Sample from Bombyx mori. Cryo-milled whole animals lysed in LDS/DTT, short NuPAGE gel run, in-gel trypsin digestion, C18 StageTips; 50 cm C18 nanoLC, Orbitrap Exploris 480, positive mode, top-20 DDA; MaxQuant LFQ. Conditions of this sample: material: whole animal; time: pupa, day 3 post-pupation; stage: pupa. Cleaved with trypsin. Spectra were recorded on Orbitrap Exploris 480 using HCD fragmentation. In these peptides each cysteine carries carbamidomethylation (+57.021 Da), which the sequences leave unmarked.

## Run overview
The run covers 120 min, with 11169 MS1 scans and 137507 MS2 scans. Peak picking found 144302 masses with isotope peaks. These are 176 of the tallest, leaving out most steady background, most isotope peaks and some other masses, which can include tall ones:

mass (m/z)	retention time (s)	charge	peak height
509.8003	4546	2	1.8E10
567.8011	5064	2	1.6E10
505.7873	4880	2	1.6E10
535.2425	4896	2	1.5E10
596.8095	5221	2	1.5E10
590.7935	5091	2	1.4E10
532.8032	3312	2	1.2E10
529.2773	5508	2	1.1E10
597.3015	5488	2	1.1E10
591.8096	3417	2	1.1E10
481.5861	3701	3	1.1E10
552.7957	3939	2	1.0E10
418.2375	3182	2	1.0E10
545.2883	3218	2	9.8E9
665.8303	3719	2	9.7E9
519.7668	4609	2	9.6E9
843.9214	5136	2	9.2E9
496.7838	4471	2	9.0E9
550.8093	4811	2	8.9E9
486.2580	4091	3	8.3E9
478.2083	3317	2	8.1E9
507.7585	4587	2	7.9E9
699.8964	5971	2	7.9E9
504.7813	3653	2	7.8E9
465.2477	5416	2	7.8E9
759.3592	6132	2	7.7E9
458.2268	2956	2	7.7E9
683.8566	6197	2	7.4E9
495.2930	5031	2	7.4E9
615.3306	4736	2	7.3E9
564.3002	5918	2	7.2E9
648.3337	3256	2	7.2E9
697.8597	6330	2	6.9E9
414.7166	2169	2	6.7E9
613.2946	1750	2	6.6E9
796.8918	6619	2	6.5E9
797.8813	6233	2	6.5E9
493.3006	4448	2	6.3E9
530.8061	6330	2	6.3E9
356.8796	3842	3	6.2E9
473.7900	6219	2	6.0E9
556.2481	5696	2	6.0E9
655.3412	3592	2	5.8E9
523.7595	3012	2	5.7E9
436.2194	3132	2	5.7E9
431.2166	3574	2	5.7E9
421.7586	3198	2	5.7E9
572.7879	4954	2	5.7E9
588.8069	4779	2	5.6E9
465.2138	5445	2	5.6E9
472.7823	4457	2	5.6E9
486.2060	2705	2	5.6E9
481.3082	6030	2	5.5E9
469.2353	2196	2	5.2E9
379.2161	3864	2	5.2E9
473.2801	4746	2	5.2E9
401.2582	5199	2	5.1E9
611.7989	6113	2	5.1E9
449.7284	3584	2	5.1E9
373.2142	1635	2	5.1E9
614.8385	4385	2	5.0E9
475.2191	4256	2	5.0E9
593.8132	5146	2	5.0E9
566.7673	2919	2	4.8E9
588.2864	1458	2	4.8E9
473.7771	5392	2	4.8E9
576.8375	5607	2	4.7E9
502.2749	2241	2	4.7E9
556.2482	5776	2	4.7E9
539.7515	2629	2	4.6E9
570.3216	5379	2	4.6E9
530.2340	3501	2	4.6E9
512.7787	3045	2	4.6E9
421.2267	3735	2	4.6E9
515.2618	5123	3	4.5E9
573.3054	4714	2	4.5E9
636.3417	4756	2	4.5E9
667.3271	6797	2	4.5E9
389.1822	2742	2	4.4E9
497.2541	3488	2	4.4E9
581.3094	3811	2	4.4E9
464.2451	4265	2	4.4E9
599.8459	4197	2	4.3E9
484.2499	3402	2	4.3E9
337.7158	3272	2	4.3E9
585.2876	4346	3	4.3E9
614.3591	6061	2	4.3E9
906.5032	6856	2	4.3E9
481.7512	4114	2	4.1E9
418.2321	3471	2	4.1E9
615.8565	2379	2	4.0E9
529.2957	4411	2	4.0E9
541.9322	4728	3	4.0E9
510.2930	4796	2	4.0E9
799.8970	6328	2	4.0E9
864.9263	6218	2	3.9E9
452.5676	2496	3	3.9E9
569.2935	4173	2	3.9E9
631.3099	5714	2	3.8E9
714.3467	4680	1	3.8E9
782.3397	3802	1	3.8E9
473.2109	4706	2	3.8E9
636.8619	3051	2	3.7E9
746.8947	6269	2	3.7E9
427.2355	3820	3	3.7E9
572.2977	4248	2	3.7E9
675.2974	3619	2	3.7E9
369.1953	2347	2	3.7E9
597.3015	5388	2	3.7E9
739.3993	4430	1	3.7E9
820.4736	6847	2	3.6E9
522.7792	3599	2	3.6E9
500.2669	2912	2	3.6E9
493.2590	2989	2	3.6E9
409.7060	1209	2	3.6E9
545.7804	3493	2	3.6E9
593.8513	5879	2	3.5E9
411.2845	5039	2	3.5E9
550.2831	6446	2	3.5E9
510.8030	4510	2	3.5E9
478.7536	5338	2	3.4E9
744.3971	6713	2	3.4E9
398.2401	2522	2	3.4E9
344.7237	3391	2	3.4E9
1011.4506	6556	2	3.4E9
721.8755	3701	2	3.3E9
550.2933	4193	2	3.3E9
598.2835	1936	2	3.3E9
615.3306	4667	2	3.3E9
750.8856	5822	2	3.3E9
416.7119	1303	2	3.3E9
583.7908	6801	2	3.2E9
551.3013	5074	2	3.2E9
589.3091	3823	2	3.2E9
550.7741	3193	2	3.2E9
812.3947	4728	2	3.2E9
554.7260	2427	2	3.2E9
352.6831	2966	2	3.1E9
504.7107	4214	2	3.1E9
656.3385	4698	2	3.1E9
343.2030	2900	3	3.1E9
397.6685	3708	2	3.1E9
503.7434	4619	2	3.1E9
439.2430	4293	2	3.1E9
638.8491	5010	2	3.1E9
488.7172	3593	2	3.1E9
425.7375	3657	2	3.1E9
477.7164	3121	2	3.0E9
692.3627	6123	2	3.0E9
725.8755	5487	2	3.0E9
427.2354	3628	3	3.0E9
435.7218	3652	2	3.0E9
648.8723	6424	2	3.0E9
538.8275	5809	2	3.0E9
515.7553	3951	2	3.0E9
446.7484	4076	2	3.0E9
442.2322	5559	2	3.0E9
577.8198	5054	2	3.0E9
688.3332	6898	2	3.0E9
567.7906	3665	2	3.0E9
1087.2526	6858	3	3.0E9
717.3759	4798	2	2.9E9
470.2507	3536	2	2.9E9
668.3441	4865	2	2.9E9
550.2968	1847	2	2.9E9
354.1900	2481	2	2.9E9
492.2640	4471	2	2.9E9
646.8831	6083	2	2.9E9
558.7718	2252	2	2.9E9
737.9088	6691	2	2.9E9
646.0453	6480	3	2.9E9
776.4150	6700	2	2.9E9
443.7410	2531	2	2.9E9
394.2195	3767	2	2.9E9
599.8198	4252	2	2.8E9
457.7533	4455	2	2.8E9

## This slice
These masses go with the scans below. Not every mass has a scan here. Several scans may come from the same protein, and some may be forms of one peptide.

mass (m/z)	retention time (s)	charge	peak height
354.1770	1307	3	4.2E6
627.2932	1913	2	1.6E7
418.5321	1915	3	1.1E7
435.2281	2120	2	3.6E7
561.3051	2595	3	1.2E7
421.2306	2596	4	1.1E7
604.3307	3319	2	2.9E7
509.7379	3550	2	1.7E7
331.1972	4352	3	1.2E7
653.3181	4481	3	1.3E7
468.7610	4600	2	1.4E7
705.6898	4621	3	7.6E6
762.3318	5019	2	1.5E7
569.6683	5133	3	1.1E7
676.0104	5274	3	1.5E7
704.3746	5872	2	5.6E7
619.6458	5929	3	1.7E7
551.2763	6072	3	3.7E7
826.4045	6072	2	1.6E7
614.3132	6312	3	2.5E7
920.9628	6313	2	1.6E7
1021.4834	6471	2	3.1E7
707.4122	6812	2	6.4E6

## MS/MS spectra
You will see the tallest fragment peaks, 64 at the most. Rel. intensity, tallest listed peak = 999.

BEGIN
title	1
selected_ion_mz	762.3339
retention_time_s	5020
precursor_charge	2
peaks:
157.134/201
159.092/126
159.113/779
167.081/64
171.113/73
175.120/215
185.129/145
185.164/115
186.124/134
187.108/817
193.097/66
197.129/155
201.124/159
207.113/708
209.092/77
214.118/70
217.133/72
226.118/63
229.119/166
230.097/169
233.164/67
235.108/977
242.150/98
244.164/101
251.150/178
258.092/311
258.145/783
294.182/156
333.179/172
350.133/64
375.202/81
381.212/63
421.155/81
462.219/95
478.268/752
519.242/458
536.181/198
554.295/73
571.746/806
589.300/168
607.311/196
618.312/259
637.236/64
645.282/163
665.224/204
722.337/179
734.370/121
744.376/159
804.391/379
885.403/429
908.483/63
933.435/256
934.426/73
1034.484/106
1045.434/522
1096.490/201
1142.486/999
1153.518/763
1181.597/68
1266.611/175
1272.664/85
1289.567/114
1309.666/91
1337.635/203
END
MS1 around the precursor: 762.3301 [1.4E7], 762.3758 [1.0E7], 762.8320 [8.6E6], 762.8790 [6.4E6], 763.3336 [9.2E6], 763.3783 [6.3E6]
Candidate: YAFPCYDEPSFK
Reliability: 99%
From: Aminopeptidase N3 (APN3, Q8T7M0)
Fragment annotation:
mz,ion
207.113,a2
235.108,b2
294.182,y2
381.212,y3
421.155,int. PCY
478.268,y4
536.181,int. PCYD
571.746,y9^2
589.300,y5-H2O
607.311,y5
645.282,y10^2
665.224,int. PCYDE
722.337,y6
885.403,y7
1045.434,y8
1142.486,y9
Further peaks fit a co-eluting peptide: SVALGYEWVGEGEK (2+, m/z 762.37): b2 187.108, b3 258.145, y3 333.179, y4 462.219, y5 519.242, y6 618.312, y7 804.391, y8 933.435, y10 1153.518, y11 1266.611, y12 1337.635

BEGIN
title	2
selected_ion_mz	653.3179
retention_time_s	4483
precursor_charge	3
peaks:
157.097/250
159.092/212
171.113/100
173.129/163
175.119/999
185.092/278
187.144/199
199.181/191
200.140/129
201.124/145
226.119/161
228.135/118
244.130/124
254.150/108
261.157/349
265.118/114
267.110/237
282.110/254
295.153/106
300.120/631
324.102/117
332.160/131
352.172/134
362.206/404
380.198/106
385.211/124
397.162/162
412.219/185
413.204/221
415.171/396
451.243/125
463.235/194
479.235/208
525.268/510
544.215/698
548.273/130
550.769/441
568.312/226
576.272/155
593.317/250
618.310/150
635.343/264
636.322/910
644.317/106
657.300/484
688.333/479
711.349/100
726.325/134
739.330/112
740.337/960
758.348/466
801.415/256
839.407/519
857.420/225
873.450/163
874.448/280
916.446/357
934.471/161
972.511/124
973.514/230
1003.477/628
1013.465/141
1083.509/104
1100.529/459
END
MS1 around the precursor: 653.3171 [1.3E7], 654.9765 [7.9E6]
Candidate: NYHEITVPSDLYYTNK picked at isotope +1
Reliability: 99%
From: Short-chain dehydrogenase/reductase 3 (A0A8R2G730)
Fragment annotation:
mz,ion
157.097,int. PS-CO
173.129,int. TV-CO
185.092,int. PS
201.124,int. TV
244.130,y2-NH3
261.157,y2
265.118,int. YT
267.110,int. HE
282.110,int. PSD-H2O
300.120,int. PSD
362.206,y3
385.211,int. TVPS
397.162,b3-H2O
413.204,int. PSDL
415.171,b3
525.268,y4
544.215,b4
550.769,y9^2
576.272,int. PSDLY
657.300,b5
688.333,y5
739.330,int. PSDLYY
740.337,b6-H2O
758.348,b6
801.415,y6
839.407,b7-H2O
857.420,b7
916.446,y7
1003.477,y8
1083.509,y9-NH3
1100.529,y9

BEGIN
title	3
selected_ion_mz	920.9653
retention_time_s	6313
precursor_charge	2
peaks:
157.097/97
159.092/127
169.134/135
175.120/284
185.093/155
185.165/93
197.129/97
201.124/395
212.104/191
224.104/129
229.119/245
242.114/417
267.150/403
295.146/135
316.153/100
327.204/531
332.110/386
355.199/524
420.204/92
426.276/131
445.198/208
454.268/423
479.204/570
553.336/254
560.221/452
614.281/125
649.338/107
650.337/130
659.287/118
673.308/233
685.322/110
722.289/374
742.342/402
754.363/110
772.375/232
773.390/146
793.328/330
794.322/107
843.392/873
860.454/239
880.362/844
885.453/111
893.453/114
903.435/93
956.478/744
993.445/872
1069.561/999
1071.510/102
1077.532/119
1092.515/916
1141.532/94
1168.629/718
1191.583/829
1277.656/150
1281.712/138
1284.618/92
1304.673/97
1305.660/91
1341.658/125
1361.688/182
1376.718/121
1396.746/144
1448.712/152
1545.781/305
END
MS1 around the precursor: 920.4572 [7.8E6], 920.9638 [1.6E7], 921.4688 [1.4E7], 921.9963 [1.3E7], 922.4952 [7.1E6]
Candidate: DISEDIVLITGAGHGMGR
Reliability: 99%
From: Short-chain dehydrogenase/reductase 3 (A0A8R2G730)
Fragment annotation:
mz,ion
175.120,y1
201.124,a2
229.119,b2
316.153,b3
332.110,int. SED
420.204,y4
445.198,b4
560.221,b5
614.281,y6
673.308,b6
685.322,y7
742.342,y8
754.363,b7-H2O
772.375,b7
843.392,y9
885.453,b8
956.478,y10
1069.561,y11
1168.629,y12
1281.712,y13
1396.746,y14

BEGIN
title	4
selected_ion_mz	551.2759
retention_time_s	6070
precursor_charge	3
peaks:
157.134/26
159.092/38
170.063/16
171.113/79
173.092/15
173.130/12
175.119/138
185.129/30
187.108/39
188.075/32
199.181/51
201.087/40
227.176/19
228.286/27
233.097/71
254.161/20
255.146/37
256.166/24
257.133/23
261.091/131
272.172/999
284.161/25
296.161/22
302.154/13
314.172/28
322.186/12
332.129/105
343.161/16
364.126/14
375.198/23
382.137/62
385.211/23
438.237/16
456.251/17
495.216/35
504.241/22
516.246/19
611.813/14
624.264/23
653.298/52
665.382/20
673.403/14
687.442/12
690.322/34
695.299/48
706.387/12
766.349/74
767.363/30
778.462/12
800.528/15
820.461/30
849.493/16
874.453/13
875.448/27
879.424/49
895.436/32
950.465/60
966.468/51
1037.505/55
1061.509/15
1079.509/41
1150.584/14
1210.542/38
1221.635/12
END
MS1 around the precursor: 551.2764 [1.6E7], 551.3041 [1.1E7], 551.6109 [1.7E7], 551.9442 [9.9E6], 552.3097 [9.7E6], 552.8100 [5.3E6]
Candidate: GIMEALAAELHEDPR
Reliability: 99%
From: Short-chain dehydrogenase/reductase 3 (A0A8R2G730)
Fragment annotation:
mz,ion
157.134,int. AL-CO
171.113,b2
173.092,int. EA-CO
175.119,y1
185.129,int. AL
201.087,int. EA
233.097,int. ME-CO
254.161,y2-H2O
255.146,y2-NH3
256.166,int. ALA
261.091,int. ME
272.172,y2
296.161,int. EAL-H2O
302.154,b3
314.172,int. EAL
332.129,int. MEA
364.126,int. HED-H2O
382.137,int. HED
385.211,int. EALA
516.246,y4
653.298,y5
895.436,y7
966.468,y8
1037.505,y9
1150.584,y10
1221.635,y11

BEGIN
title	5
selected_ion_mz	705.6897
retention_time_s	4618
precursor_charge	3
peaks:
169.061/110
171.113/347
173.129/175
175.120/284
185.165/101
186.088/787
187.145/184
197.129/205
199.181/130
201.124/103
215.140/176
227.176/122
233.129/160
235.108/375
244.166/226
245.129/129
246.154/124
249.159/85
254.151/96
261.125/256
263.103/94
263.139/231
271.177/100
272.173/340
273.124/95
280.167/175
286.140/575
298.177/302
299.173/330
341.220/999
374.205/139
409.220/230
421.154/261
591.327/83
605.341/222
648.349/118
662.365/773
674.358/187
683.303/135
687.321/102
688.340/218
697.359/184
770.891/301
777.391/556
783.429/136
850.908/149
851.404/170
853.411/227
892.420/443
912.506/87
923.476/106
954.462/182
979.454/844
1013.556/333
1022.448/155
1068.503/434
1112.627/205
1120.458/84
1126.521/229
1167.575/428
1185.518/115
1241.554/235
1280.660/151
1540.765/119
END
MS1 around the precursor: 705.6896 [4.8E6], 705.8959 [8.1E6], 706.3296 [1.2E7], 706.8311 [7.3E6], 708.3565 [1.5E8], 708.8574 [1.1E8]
Candidate: LTTVCPYIVNTGLCHNPR
Reliability: 99%
From: Short-chain dehydrogenase/reductase 3 (A0A8R2G730)
Fragment annotation:
mz,ion
175.120,y1
187.145,a2
197.129,b2-H2O
215.140,b2
272.173,y2
298.177,b3-H2O
421.154,int. CPY
683.303,y5
770.891,y13^2
850.908,y14^2
851.404,y14^2 iso1
853.411,y7
954.462,y8
1068.503,y9
1167.575,y10
1280.660,y11
1540.765,y13
Further peaks fit a co-eluting peptide: ANIVTEEVTIPPK (2+, m/z 705.90): b2 186.088, y2 244.166, b3 299.173, y3 341.220, y8 912.506, y9 1013.556, y10 1112.627

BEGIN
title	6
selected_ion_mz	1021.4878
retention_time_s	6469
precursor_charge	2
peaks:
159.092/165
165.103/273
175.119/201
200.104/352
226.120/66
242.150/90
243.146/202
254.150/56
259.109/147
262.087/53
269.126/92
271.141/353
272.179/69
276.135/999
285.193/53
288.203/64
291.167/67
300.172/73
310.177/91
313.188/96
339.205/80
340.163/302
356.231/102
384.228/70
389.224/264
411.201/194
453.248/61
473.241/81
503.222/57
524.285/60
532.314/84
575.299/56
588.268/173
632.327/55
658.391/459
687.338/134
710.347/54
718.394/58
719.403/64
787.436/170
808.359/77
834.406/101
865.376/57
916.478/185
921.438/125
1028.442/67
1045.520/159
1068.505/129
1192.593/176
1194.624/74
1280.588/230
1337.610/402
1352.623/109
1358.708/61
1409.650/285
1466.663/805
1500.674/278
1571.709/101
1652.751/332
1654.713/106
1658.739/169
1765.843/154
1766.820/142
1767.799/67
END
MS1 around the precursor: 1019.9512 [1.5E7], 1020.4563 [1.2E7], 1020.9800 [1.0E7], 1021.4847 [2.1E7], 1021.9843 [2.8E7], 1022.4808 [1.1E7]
Candidate: AAGALSAYGPDFSFVDYYK
Reliability: 90%
From: Aminopeptidase N3 (APN3, Q8T7M0)
Fragment annotation:
mz,ion
200.104,b3
242.150,int. GAL
243.146,a4
271.141,b4
310.177,y2
313.188,int. AGAL
356.231,a5
384.228,b5
453.248,b6-H2O
473.241,y3
524.285,b7-H2O
588.268,y4
687.338,y5
834.406,y6
921.438,y7
1068.505,y8
1280.588,y10
1337.610,y11
1500.674,y12
1571.709,y13
1658.739,y14

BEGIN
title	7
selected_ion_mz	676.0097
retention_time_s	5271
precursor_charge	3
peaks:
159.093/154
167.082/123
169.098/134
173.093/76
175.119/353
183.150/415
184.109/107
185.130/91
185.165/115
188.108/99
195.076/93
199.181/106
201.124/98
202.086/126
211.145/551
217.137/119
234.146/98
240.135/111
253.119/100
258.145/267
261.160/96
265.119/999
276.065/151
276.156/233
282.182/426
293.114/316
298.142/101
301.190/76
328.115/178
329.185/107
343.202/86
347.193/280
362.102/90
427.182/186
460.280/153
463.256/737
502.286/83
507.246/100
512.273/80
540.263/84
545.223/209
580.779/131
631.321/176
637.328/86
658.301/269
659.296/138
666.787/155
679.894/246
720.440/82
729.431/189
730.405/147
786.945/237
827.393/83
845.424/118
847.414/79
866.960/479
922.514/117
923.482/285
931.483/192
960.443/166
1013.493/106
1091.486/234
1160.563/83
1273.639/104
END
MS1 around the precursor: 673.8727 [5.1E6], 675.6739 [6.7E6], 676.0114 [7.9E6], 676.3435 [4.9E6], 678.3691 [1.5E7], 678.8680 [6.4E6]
Candidate: YECDVTNRPAVFLLAEK picked at isotope +1
Reliability: 99%
From: Short-chain dehydrogenase/reductase 3 (A0A8R2G730)
Fragment annotation:
mz,ion
258.145,y2-H2O
265.119,a2
276.156,y2
293.114,b2
329.185,y3-H2O
347.193,y3
460.280,y4
679.894,y12^2
720.440,y6
729.431,y13^2
786.945,y14^2
866.960,y15^2
931.483,y16^2

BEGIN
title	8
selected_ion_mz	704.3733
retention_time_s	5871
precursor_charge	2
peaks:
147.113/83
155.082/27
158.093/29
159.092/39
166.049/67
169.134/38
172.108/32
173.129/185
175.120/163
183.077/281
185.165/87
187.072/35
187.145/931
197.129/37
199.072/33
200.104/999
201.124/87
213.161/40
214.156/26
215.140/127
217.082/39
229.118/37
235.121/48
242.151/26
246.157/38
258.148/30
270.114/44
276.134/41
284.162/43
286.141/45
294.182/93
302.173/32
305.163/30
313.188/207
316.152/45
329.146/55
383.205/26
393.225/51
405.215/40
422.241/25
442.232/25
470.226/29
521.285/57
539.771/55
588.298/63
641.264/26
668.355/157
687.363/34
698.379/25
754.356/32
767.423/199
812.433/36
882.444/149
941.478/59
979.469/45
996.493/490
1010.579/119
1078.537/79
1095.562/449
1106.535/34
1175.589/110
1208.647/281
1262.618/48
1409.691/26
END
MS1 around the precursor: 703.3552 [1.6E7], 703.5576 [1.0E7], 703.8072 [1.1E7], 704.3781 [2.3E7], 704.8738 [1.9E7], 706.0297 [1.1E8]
Candidate: AQIVNDVFQFAR
Reliability: 99%
From: Aminopeptidase N3 (APN3, Q8T7M0)
Fragment annotation:
mz,ion
158.093,y1-NH3
172.108,a2
175.120,y1
183.077,b2-NH3
185.165,int. IV-CO
200.104,b2
213.161,int. IV
214.156,int. QI-CO
242.151,int. QI
246.157,y2
276.134,int. FQ
313.188,b3
329.146,int. VND
393.225,y3
442.232,int. IVND
521.285,y4
539.771,y9-NH3^2
668.355,y5
767.423,y6
882.444,y7
979.469,y8-NH3
996.493,y8
1078.537,y9-NH3
1095.562,y9
1208.647,y10

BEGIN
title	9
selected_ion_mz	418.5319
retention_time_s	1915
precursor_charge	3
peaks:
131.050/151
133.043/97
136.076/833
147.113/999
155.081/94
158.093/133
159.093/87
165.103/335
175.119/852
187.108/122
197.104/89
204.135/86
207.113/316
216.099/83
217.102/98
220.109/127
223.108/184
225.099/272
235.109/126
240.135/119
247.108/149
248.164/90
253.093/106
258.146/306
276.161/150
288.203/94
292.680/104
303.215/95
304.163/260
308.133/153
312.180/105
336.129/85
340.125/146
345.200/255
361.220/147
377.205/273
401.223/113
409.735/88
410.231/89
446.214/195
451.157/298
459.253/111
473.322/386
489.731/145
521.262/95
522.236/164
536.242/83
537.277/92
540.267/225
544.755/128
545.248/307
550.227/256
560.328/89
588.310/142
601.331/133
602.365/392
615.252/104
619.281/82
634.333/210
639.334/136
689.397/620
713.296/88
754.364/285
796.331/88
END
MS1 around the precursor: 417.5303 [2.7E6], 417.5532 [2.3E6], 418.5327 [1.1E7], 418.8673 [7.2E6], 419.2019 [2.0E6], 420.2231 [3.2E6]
Candidate: FQSHDVYTEK
Reliability: 99%
From: Aminopeptidase N3 (APN3, Q8T7M0)
Fragment annotation:
mz,ion
136.076,immonium Y
147.113,y1
258.146,y2-H2O
276.161,y2
308.133,b5^2
340.125,int. SHD
377.205,y3
446.214,y7^2
489.731,y8^2
540.267,y4
544.755,y9-H2O^2
545.248,y9-NH3^2
615.252,b5
639.334,y5
754.364,y6

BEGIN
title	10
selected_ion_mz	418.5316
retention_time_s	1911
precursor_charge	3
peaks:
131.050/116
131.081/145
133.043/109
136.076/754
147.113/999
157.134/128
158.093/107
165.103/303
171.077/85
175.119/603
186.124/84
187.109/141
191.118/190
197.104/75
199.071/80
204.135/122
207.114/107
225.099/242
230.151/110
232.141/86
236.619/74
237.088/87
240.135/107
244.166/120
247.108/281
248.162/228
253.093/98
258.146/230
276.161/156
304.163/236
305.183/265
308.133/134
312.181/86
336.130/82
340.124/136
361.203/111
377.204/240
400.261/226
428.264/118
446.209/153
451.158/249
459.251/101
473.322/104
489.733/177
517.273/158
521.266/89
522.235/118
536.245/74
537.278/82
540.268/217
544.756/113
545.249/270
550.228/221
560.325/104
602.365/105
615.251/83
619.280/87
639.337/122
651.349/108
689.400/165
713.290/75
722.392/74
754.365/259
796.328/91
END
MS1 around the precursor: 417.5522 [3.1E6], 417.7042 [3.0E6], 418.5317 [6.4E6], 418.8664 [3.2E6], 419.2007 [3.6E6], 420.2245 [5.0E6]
Same precursor as scan 9 and at about the same time. The peaks in common include scan 9's b5, b5^2, y1, y3, y4, y5, y6 and y8^2.
Candidate: FQSHDVYTEK
Reliability: 99%
From: Aminopeptidase N3 (APN3, Q8T7M0)
Fragment annotation:
mz,ion
136.076,immonium Y
147.113,y1
258.146,y2-H2O
308.133,b5^2
340.124,int. SHD
377.204,y3
489.733,y8^2
540.268,y4
544.756,y9-H2O^2
545.249,y9-NH3^2
615.251,b5
639.337,y5
754.365,y6

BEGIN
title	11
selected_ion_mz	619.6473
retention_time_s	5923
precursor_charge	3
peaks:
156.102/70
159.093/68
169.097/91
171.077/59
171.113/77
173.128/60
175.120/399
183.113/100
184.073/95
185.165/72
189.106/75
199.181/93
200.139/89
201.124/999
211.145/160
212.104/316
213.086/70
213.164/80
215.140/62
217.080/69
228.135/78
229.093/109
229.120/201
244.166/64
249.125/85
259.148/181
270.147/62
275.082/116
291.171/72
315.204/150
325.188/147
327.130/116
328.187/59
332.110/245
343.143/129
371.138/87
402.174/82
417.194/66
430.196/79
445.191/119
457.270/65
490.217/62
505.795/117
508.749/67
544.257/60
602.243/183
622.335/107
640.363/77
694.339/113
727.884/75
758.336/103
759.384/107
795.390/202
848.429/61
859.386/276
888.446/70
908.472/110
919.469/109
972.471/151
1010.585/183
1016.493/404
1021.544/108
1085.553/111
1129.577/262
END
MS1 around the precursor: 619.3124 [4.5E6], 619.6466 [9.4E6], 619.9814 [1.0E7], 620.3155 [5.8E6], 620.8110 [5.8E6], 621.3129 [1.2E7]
Compared with scan 3, the neutral mass is about 16.00 Da heavier. Shared peaks include that scan's b2, b4 and y1. Moved by the same mass: that scan's y8 to 758.336, y9 to 859.386, y10 to 972.471, y11 to 1085.553.
Candidate: DISEDIVLITGAGHGM(+15.99)GR
Reliability: 90%
From: Short-chain dehydrogenase/reductase 3 (A0A8R2G730)
Fragment annotation:
mz,ion
175.120,y1
201.124,a2
229.120,b2
328.187,int. DIV
332.110,int. SED
430.196,y9^2
445.191,b4
694.339,y8-CH4SO
758.336,y8
795.390,y9-CH4SO
859.386,y9
908.472,y10-CH4SO
972.471,y10
1085.553,y11

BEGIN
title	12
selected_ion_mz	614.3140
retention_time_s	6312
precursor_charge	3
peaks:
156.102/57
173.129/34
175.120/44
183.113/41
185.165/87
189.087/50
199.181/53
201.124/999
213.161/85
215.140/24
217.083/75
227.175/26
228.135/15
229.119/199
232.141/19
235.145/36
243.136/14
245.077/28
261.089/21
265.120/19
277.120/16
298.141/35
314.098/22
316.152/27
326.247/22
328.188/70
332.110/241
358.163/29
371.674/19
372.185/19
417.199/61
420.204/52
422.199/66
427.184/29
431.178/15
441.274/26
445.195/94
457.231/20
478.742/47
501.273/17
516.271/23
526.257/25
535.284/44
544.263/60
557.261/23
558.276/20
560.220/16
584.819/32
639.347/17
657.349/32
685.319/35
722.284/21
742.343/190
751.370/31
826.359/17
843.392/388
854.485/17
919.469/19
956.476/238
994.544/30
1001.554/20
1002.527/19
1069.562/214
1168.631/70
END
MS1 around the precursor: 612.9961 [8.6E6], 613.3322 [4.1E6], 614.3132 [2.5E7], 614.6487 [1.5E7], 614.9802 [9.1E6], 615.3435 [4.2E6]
Same neutral mass as scan 3, at another charge and at about the same time. Recurring here: scan 3's y1, y4, y7, y8, y9, y10, y11 and y12.
Candidate: DISEDIVLITGAGHGMGR
Reliability: 99%
From: Short-chain dehydrogenase/reductase 3 (A0A8R2G730)
Fragment annotation:
mz,ion
175.120,y1
185.165,int. IV-CO
189.087,int. SE-CO
199.181,int. LI-CO
201.124,a2
213.161,int. IV
215.140,int. IT
217.083,int. SE
227.175,int. LI
229.119,b2
232.141,y2
245.077,int. ED
298.141,b3-H2O
314.098,int. SED-H2O
316.152,b3
326.247,int. IVL
328.188,int. DIV
332.110,int. SED
358.163,int. EDI
371.674,y8^2
417.199,a4
420.204,y4
422.199,y9^2
427.184,b4-H2O
441.274,int. DIVL
445.195,b4
457.231,int. EDIV
478.742,y10^2
535.284,y11^2
557.261,y5
560.220,b5
584.819,y12^2
685.319,y7
742.343,y8
826.359,y9-NH3
843.392,y9
956.476,y10
1069.562,y11
1168.631,y12

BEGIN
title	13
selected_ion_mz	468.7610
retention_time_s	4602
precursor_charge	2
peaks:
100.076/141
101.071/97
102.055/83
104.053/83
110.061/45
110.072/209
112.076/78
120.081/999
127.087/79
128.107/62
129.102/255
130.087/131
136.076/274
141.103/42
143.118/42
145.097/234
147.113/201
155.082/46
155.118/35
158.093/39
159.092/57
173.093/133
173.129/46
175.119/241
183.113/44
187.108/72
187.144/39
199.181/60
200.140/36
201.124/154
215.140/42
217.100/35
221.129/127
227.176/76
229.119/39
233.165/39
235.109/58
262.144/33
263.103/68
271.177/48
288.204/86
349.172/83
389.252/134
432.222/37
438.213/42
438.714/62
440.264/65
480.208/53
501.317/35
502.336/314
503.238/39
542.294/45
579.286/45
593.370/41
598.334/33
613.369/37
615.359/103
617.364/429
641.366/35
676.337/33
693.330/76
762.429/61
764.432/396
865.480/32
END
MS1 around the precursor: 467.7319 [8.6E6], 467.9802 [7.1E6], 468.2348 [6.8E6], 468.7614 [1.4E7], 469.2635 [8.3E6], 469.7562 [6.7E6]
Candidate: ATFDITIR
Reliability: 99%
From: Aminopeptidase N3 (APN3, Q8T7M0)
Fragment annotation:
mz,ion
120.081,immonium F
145.097,a2
155.082,b2-H2O
158.093,y1-NH3
173.093,b2
175.119,y1
187.144,int. IT-CO
201.124,int. DI-CO
215.140,int. IT
229.119,int. DI
235.109,int. FD-CO
263.103,int. FD
271.177,y2-NH3
288.204,y2
389.252,y3
502.336,y4
617.364,y5
764.432,y6
865.480,y7

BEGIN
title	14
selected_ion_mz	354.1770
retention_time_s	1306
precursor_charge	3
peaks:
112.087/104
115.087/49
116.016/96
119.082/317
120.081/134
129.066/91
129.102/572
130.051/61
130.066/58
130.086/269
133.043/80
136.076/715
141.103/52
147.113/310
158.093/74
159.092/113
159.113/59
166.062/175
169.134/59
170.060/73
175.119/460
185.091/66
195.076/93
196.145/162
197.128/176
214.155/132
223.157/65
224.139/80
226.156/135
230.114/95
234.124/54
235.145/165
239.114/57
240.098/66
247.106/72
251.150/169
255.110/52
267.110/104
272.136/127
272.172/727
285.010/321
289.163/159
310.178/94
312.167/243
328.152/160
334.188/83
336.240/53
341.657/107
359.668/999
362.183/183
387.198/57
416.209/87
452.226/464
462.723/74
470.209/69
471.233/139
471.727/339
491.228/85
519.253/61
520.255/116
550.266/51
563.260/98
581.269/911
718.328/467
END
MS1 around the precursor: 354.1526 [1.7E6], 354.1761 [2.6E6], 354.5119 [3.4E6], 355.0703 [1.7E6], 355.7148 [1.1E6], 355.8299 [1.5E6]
Candidate: TQIHEYNR
Reliability: 99%
From: Aminopeptidase N3 (APN3, Q8T7M0)
Fragment annotation:
mz,ion
112.087,immonium R-NH3
136.076,immonium Y
158.093,y1-NH3
175.119,y1
223.157,int. IH-CO
230.114,b2
239.114,int. HE-CO
251.150,int. IH
267.110,int. HE
272.136,y2-NH3
289.163,y2
359.668,y5^2
416.209,y6^2
452.226,y3
471.233,y7-H2O^2
471.727,y7-NH3^2
563.260,y4-H2O
581.269,y4
718.328,y5

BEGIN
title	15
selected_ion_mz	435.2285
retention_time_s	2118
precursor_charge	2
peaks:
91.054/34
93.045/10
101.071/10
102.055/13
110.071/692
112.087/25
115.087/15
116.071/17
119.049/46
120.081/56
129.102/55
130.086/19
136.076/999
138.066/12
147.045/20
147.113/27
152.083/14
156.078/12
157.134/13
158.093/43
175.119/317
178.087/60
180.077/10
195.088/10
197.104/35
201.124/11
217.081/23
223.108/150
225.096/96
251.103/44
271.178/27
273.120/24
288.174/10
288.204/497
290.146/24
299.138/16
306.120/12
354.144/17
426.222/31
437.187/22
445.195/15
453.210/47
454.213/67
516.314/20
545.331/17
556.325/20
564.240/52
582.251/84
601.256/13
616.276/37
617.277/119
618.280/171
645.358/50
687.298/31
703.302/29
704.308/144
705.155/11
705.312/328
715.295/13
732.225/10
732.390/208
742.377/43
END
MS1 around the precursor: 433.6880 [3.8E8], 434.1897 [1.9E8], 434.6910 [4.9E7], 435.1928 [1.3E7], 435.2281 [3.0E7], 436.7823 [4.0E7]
Candidate: HSELDIR
Reliability: 99%
From: Short-chain dehydrogenase/reductase 3 (A0A8R2G730)
Fragment annotation:
mz,ion
102.055,immonium E
110.071,immonium H
112.087,immonium R-NH3
158.093,y1-NH3
175.119,y1
197.104,a2
217.081,int. SE
225.096,b2
271.178,y2-NH3
288.204,y2
354.144,b3
426.222,precursor-H2O^2
445.195,int. SELD
516.314,y4
564.240,b5-H2O
582.251,b5
645.358,y5
732.390,y6

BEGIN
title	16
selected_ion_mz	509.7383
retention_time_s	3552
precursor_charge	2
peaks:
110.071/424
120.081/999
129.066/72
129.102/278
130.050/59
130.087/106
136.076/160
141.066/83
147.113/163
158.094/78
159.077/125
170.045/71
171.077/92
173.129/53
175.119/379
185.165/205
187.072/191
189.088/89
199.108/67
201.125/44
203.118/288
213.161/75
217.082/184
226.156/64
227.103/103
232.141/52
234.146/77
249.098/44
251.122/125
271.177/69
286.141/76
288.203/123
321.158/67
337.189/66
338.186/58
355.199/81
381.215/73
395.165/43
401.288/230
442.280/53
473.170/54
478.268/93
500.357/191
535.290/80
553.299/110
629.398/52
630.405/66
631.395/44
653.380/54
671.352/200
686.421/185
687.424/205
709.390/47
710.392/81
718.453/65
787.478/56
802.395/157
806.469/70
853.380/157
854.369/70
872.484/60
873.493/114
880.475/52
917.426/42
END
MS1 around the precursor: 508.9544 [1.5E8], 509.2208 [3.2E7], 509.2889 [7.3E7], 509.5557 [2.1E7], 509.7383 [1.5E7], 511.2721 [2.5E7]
Candidate: TDMYGIYR
Reliability: 85%
From: Aminopeptidase N3 (APN3, Q8T7M0)
Fragment annotation:
mz,ion
136.076,immonium Y
158.094,y1-NH3
175.119,y1
189.088,a2
217.082,b2
321.158,y2-NH3
338.186,y2
671.352,y5
802.395,y6
917.426,y7
Further peaks fit a co-eluting peptide: KPEPTVGEGEVLIR (3+, m/z 508.62): b2 226.156, y2 288.203, b3 355.199, y3 401.288, y4 500.357, b5 553.299, y5 629.398, y6 686.421, b7 709.390, y8 872.484

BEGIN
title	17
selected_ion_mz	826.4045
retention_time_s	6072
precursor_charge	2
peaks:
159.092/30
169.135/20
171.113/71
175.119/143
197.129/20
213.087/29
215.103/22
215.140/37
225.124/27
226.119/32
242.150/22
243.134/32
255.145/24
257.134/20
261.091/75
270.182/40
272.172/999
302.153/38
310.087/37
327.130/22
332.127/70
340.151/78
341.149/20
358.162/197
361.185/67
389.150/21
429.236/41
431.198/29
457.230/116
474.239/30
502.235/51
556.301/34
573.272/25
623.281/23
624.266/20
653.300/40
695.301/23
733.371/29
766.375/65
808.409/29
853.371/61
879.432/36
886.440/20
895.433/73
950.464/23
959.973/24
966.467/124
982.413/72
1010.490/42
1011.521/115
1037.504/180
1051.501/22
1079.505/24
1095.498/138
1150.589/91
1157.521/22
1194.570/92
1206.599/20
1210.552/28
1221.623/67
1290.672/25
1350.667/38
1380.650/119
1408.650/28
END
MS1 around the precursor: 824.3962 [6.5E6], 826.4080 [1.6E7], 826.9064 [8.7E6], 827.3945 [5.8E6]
Same neutral mass as scan 4, at another charge and at about the same time. Shared peaks include that scan's y1, y2, y5, y7, y8, y9, y10 and y11.
Candidate: GIMEALAAELHEDPR
Reliability: 90%
From: Short-chain dehydrogenase/reductase 3 (A0A8R2G730)
Fragment annotation:
mz,ion
171.113,b2
175.119,y1
213.087,int. DP
215.140,int. EL-CO
225.124,int. EL-H2O
243.134,int. EL
255.145,y2-NH3
261.091,int. ME
272.172,y2
302.153,b3
332.127,int. MEA
431.198,b4
474.239,a5
502.235,b5
653.300,y5
886.440,b9
895.433,y7
966.467,y8
1037.504,y9
1150.589,y10
1221.623,y11
1350.667,y12
1380.650,b13

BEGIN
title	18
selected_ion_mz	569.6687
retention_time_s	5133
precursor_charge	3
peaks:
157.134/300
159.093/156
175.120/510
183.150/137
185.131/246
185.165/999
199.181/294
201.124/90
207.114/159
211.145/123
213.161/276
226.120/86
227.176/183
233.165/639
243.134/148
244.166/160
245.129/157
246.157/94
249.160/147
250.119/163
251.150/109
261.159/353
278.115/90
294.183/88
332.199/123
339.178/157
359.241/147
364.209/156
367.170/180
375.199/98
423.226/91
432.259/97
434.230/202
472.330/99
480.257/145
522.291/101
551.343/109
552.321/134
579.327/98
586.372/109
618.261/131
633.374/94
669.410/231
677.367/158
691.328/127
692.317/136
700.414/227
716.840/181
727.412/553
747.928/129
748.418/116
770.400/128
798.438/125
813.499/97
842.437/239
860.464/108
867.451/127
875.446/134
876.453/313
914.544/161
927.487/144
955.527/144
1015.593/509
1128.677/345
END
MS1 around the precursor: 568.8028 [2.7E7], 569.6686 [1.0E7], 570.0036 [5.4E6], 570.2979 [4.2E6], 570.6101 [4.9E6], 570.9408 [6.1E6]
Candidate: LVGTAHLTTLNNLIAR
Reliability: 99%
From: Aminopeptidase N3 (APN3, Q8T7M0)
Fragment annotation:
mz,ion
175.120,y1
185.165,a2
213.161,b2
246.157,y2
359.241,y3
472.330,y4
552.321,b11-H2O^2
579.327,b6
586.372,y5
633.374,y11^2
700.414,y6
747.928,y14^2
813.499,y7
914.544,y8
1015.593,y9
1128.677,y10
Further peaks fit a co-eluting peptide: ALIDPAALAER (2+, m/z 570.32): b2 185.131, y3 375.199, y7 727.412, y8 842.437, y9 955.527

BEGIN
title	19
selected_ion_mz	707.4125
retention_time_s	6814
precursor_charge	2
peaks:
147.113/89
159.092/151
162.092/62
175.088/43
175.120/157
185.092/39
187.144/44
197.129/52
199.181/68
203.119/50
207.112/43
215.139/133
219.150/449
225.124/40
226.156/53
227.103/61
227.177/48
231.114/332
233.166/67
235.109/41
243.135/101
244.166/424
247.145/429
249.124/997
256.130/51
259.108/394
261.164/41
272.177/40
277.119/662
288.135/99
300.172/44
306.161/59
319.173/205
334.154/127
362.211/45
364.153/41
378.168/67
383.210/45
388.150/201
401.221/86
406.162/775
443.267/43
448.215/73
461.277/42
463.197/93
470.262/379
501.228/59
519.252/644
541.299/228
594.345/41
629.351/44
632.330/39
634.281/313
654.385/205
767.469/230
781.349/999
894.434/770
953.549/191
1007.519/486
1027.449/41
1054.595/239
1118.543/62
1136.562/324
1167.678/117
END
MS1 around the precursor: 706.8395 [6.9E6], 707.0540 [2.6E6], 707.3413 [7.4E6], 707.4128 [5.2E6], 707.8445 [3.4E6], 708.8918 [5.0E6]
Candidate: VFITWILAPEPK
Reliability: 99%
From: Short-chain dehydrogenase/reductase 3 (A0A8R2G730)
Fragment annotation:
mz,ion
147.113,y1
159.092,immonium W
219.150,a2
226.156,y2-H2O
244.166,y2
247.145,b2
362.211,int. FIT
383.210,int. ITW-H2O
401.221,int. ITW
443.267,b4-H2O
461.277,b4
470.262,y4
541.299,y5
629.351,b5-H2O
654.385,y6
767.469,y7
953.549,y8
1054.595,y9
1167.678,y10

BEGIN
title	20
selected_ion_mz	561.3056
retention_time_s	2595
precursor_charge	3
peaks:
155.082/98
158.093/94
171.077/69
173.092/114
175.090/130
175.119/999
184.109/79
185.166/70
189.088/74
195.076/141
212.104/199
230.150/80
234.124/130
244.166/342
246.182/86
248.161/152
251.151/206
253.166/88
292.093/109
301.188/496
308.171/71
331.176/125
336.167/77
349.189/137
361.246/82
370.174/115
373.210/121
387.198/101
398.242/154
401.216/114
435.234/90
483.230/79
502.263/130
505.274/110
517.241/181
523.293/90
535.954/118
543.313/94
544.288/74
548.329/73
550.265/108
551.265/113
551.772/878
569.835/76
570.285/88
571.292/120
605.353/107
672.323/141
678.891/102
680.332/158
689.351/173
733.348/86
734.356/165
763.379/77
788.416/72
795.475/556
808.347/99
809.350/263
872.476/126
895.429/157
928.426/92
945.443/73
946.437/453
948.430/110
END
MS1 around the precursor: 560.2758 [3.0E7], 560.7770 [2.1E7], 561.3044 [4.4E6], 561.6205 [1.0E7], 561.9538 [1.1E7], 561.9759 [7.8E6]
Candidate: NPNFANTKPTHVLTK
Reliability: 99%
From: Aminopeptidase N3 (APN3, Q8T7M0)
Fragment annotation:
mz,ion
184.109,a2
195.076,b2-NH3
212.104,b2
230.150,y2-H2O
248.161,y2
361.246,y3
398.242,y7^2
523.293,y14^3
569.835,y10^2
605.353,y11^2
678.891,y12^2
795.475,y7

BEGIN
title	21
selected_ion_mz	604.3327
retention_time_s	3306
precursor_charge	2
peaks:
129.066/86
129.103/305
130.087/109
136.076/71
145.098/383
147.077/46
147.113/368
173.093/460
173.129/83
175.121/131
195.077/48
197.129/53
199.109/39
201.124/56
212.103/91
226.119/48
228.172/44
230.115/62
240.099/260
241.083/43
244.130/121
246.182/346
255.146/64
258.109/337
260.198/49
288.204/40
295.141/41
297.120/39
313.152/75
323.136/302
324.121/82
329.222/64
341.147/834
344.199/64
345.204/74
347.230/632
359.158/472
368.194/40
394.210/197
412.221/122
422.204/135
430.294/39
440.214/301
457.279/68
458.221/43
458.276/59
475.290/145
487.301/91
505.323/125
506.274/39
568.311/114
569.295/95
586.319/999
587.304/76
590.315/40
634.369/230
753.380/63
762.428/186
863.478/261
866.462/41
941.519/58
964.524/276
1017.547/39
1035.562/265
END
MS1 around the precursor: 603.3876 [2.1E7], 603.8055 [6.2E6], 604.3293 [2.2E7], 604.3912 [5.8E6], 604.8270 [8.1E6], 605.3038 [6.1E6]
Candidate: TAATTQFQALR
Reliability: 90%
From: Aminopeptidase N3 (APN3, Q8T7M0)
Fragment annotation:
mz,ion
145.098,a2
173.093,b2
175.121,y1
226.119,b3-H2O
244.130,b3
288.204,y2
487.301,y4
634.369,y5
762.428,y6
863.478,y7
964.524,y8
1017.547,y9-H2O
1035.562,y9

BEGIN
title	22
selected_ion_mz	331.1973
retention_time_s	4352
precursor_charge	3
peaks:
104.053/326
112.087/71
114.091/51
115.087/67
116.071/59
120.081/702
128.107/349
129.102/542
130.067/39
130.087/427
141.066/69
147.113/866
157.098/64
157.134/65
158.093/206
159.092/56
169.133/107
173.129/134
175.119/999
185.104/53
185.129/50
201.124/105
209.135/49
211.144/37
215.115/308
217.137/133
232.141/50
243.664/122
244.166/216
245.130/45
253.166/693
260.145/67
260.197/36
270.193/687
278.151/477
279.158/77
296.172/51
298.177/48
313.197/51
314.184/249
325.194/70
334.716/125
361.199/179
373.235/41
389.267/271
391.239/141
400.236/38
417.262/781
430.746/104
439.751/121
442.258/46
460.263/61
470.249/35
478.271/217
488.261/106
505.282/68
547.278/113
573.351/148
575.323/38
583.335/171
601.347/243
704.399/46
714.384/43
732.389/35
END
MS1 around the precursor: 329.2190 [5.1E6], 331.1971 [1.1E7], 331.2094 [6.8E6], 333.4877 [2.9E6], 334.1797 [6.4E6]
Candidate: IRFPSLMK
Reliability: 99%
From: Short-chain dehydrogenase/reductase 3 (A0A8R2G730)
Fragment annotation:
mz,ion
104.053,immonium M
112.087,immonium R-NH3
120.081,immonium F
129.102,y1-H2O
130.087,y1-NH3
147.113,y1
173.129,int. SL-CO
201.124,int. SL
209.135,b3^2
245.130,int. FP
253.166,b2-NH3
260.145,y2-H2O
270.193,b2
278.151,y2
279.158,y5-H2O^2
298.177,int. PSL
325.194,precursor-H2O^3
389.267,a3
391.239,y3
400.236,b3-NH3
417.262,b3
430.746,y7-H2O^2
439.751,y7^2
460.263,y4-H2O
478.271,y4
488.261,int. RFPS
573.351,a5
575.323,y5
583.335,b5-H2O
601.347,b5

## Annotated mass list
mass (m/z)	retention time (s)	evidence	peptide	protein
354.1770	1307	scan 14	TQIHEYNR	APN3
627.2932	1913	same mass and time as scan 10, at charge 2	FQSHDVYTEK	APN3
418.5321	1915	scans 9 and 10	FQSHDVYTEK	APN3
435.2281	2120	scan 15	HSELDIR	Short-chain dehydrogenase/reductase 3 (A0A8R2G730)
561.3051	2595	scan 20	NPNFANTKPTHVLTK	APN3
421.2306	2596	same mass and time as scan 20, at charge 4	NPNFANTKPTHVLTK	APN3
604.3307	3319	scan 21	TAATTQFQALR	APN3
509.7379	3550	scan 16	TDMYGIYR	APN3
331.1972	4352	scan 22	IRFPSLMK	Short-chain dehydrogenase/reductase 3 (A0A8R2G730)
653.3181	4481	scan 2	NYHEITVPSDLYYTNK picked at isotope +1	Short-chain dehydrogenase/reductase 3 (A0A8R2G730)
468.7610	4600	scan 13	ATFDITIR	APN3
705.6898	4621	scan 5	LTTVCPYIVNTGLCHNPR	Short-chain dehydrogenase/reductase 3 (A0A8R2G730)
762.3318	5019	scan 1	YAFPCYDEPSFK	APN3
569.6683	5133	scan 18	LVGTAHLTTLNNLIAR	APN3
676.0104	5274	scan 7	YECDVTNRPAVFLLAEK picked at isotope +1	Short-chain dehydrogenase/reductase 3 (A0A8R2G730)
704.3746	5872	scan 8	AQIVNDVFQFAR	APN3
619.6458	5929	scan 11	DISEDIVLITGAGHGM(+15.99)GR	Short-chain dehydrogenase/reductase 3 (A0A8R2G730)
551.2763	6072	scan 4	GIMEALAAELHEDPR	Short-chain dehydrogenase/reductase 3 (A0A8R2G730)
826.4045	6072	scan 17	GIMEALAAELHEDPR	Short-chain dehydrogenase/reductase 3 (A0A8R2G730)
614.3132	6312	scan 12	DISEDIVLITGAGHGMGR	Short-chain dehydrogenase/reductase 3 (A0A8R2G730)
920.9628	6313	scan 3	DISEDIVLITGAGHGMGR	Short-chain dehydrogenase/reductase 3 (A0A8R2G730)
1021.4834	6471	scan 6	AAGALSAYGPDFSFVDYYK	APN3
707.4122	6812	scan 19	VFITWILAPEPK	Short-chain dehydrogenase/reductase 3 (A0A8R2G730)

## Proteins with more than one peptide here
- Scans 1, 6, 8, 9, 10, 13, 14, 16, 18, 20 and 21: 10 peptides of Aminopeptidase N3 (APN3, Q8T7M0). These scans cover residues 167-174, 200-219, 508-526, 579-593, 640-659, 698-713, 755-765 and 799-808 of its 1005 residues.
- Scans 2, 3, 4, 5, 7, 11, 12, 15, 17, 19 and 22: 8 peptides of Short-chain dehydrogenase/reductase 3 (A0A8R2G730). These scans cover residues 31-60, 100-116, 142-148, 204-218, 225-250 and 268-283 of its 307 residues.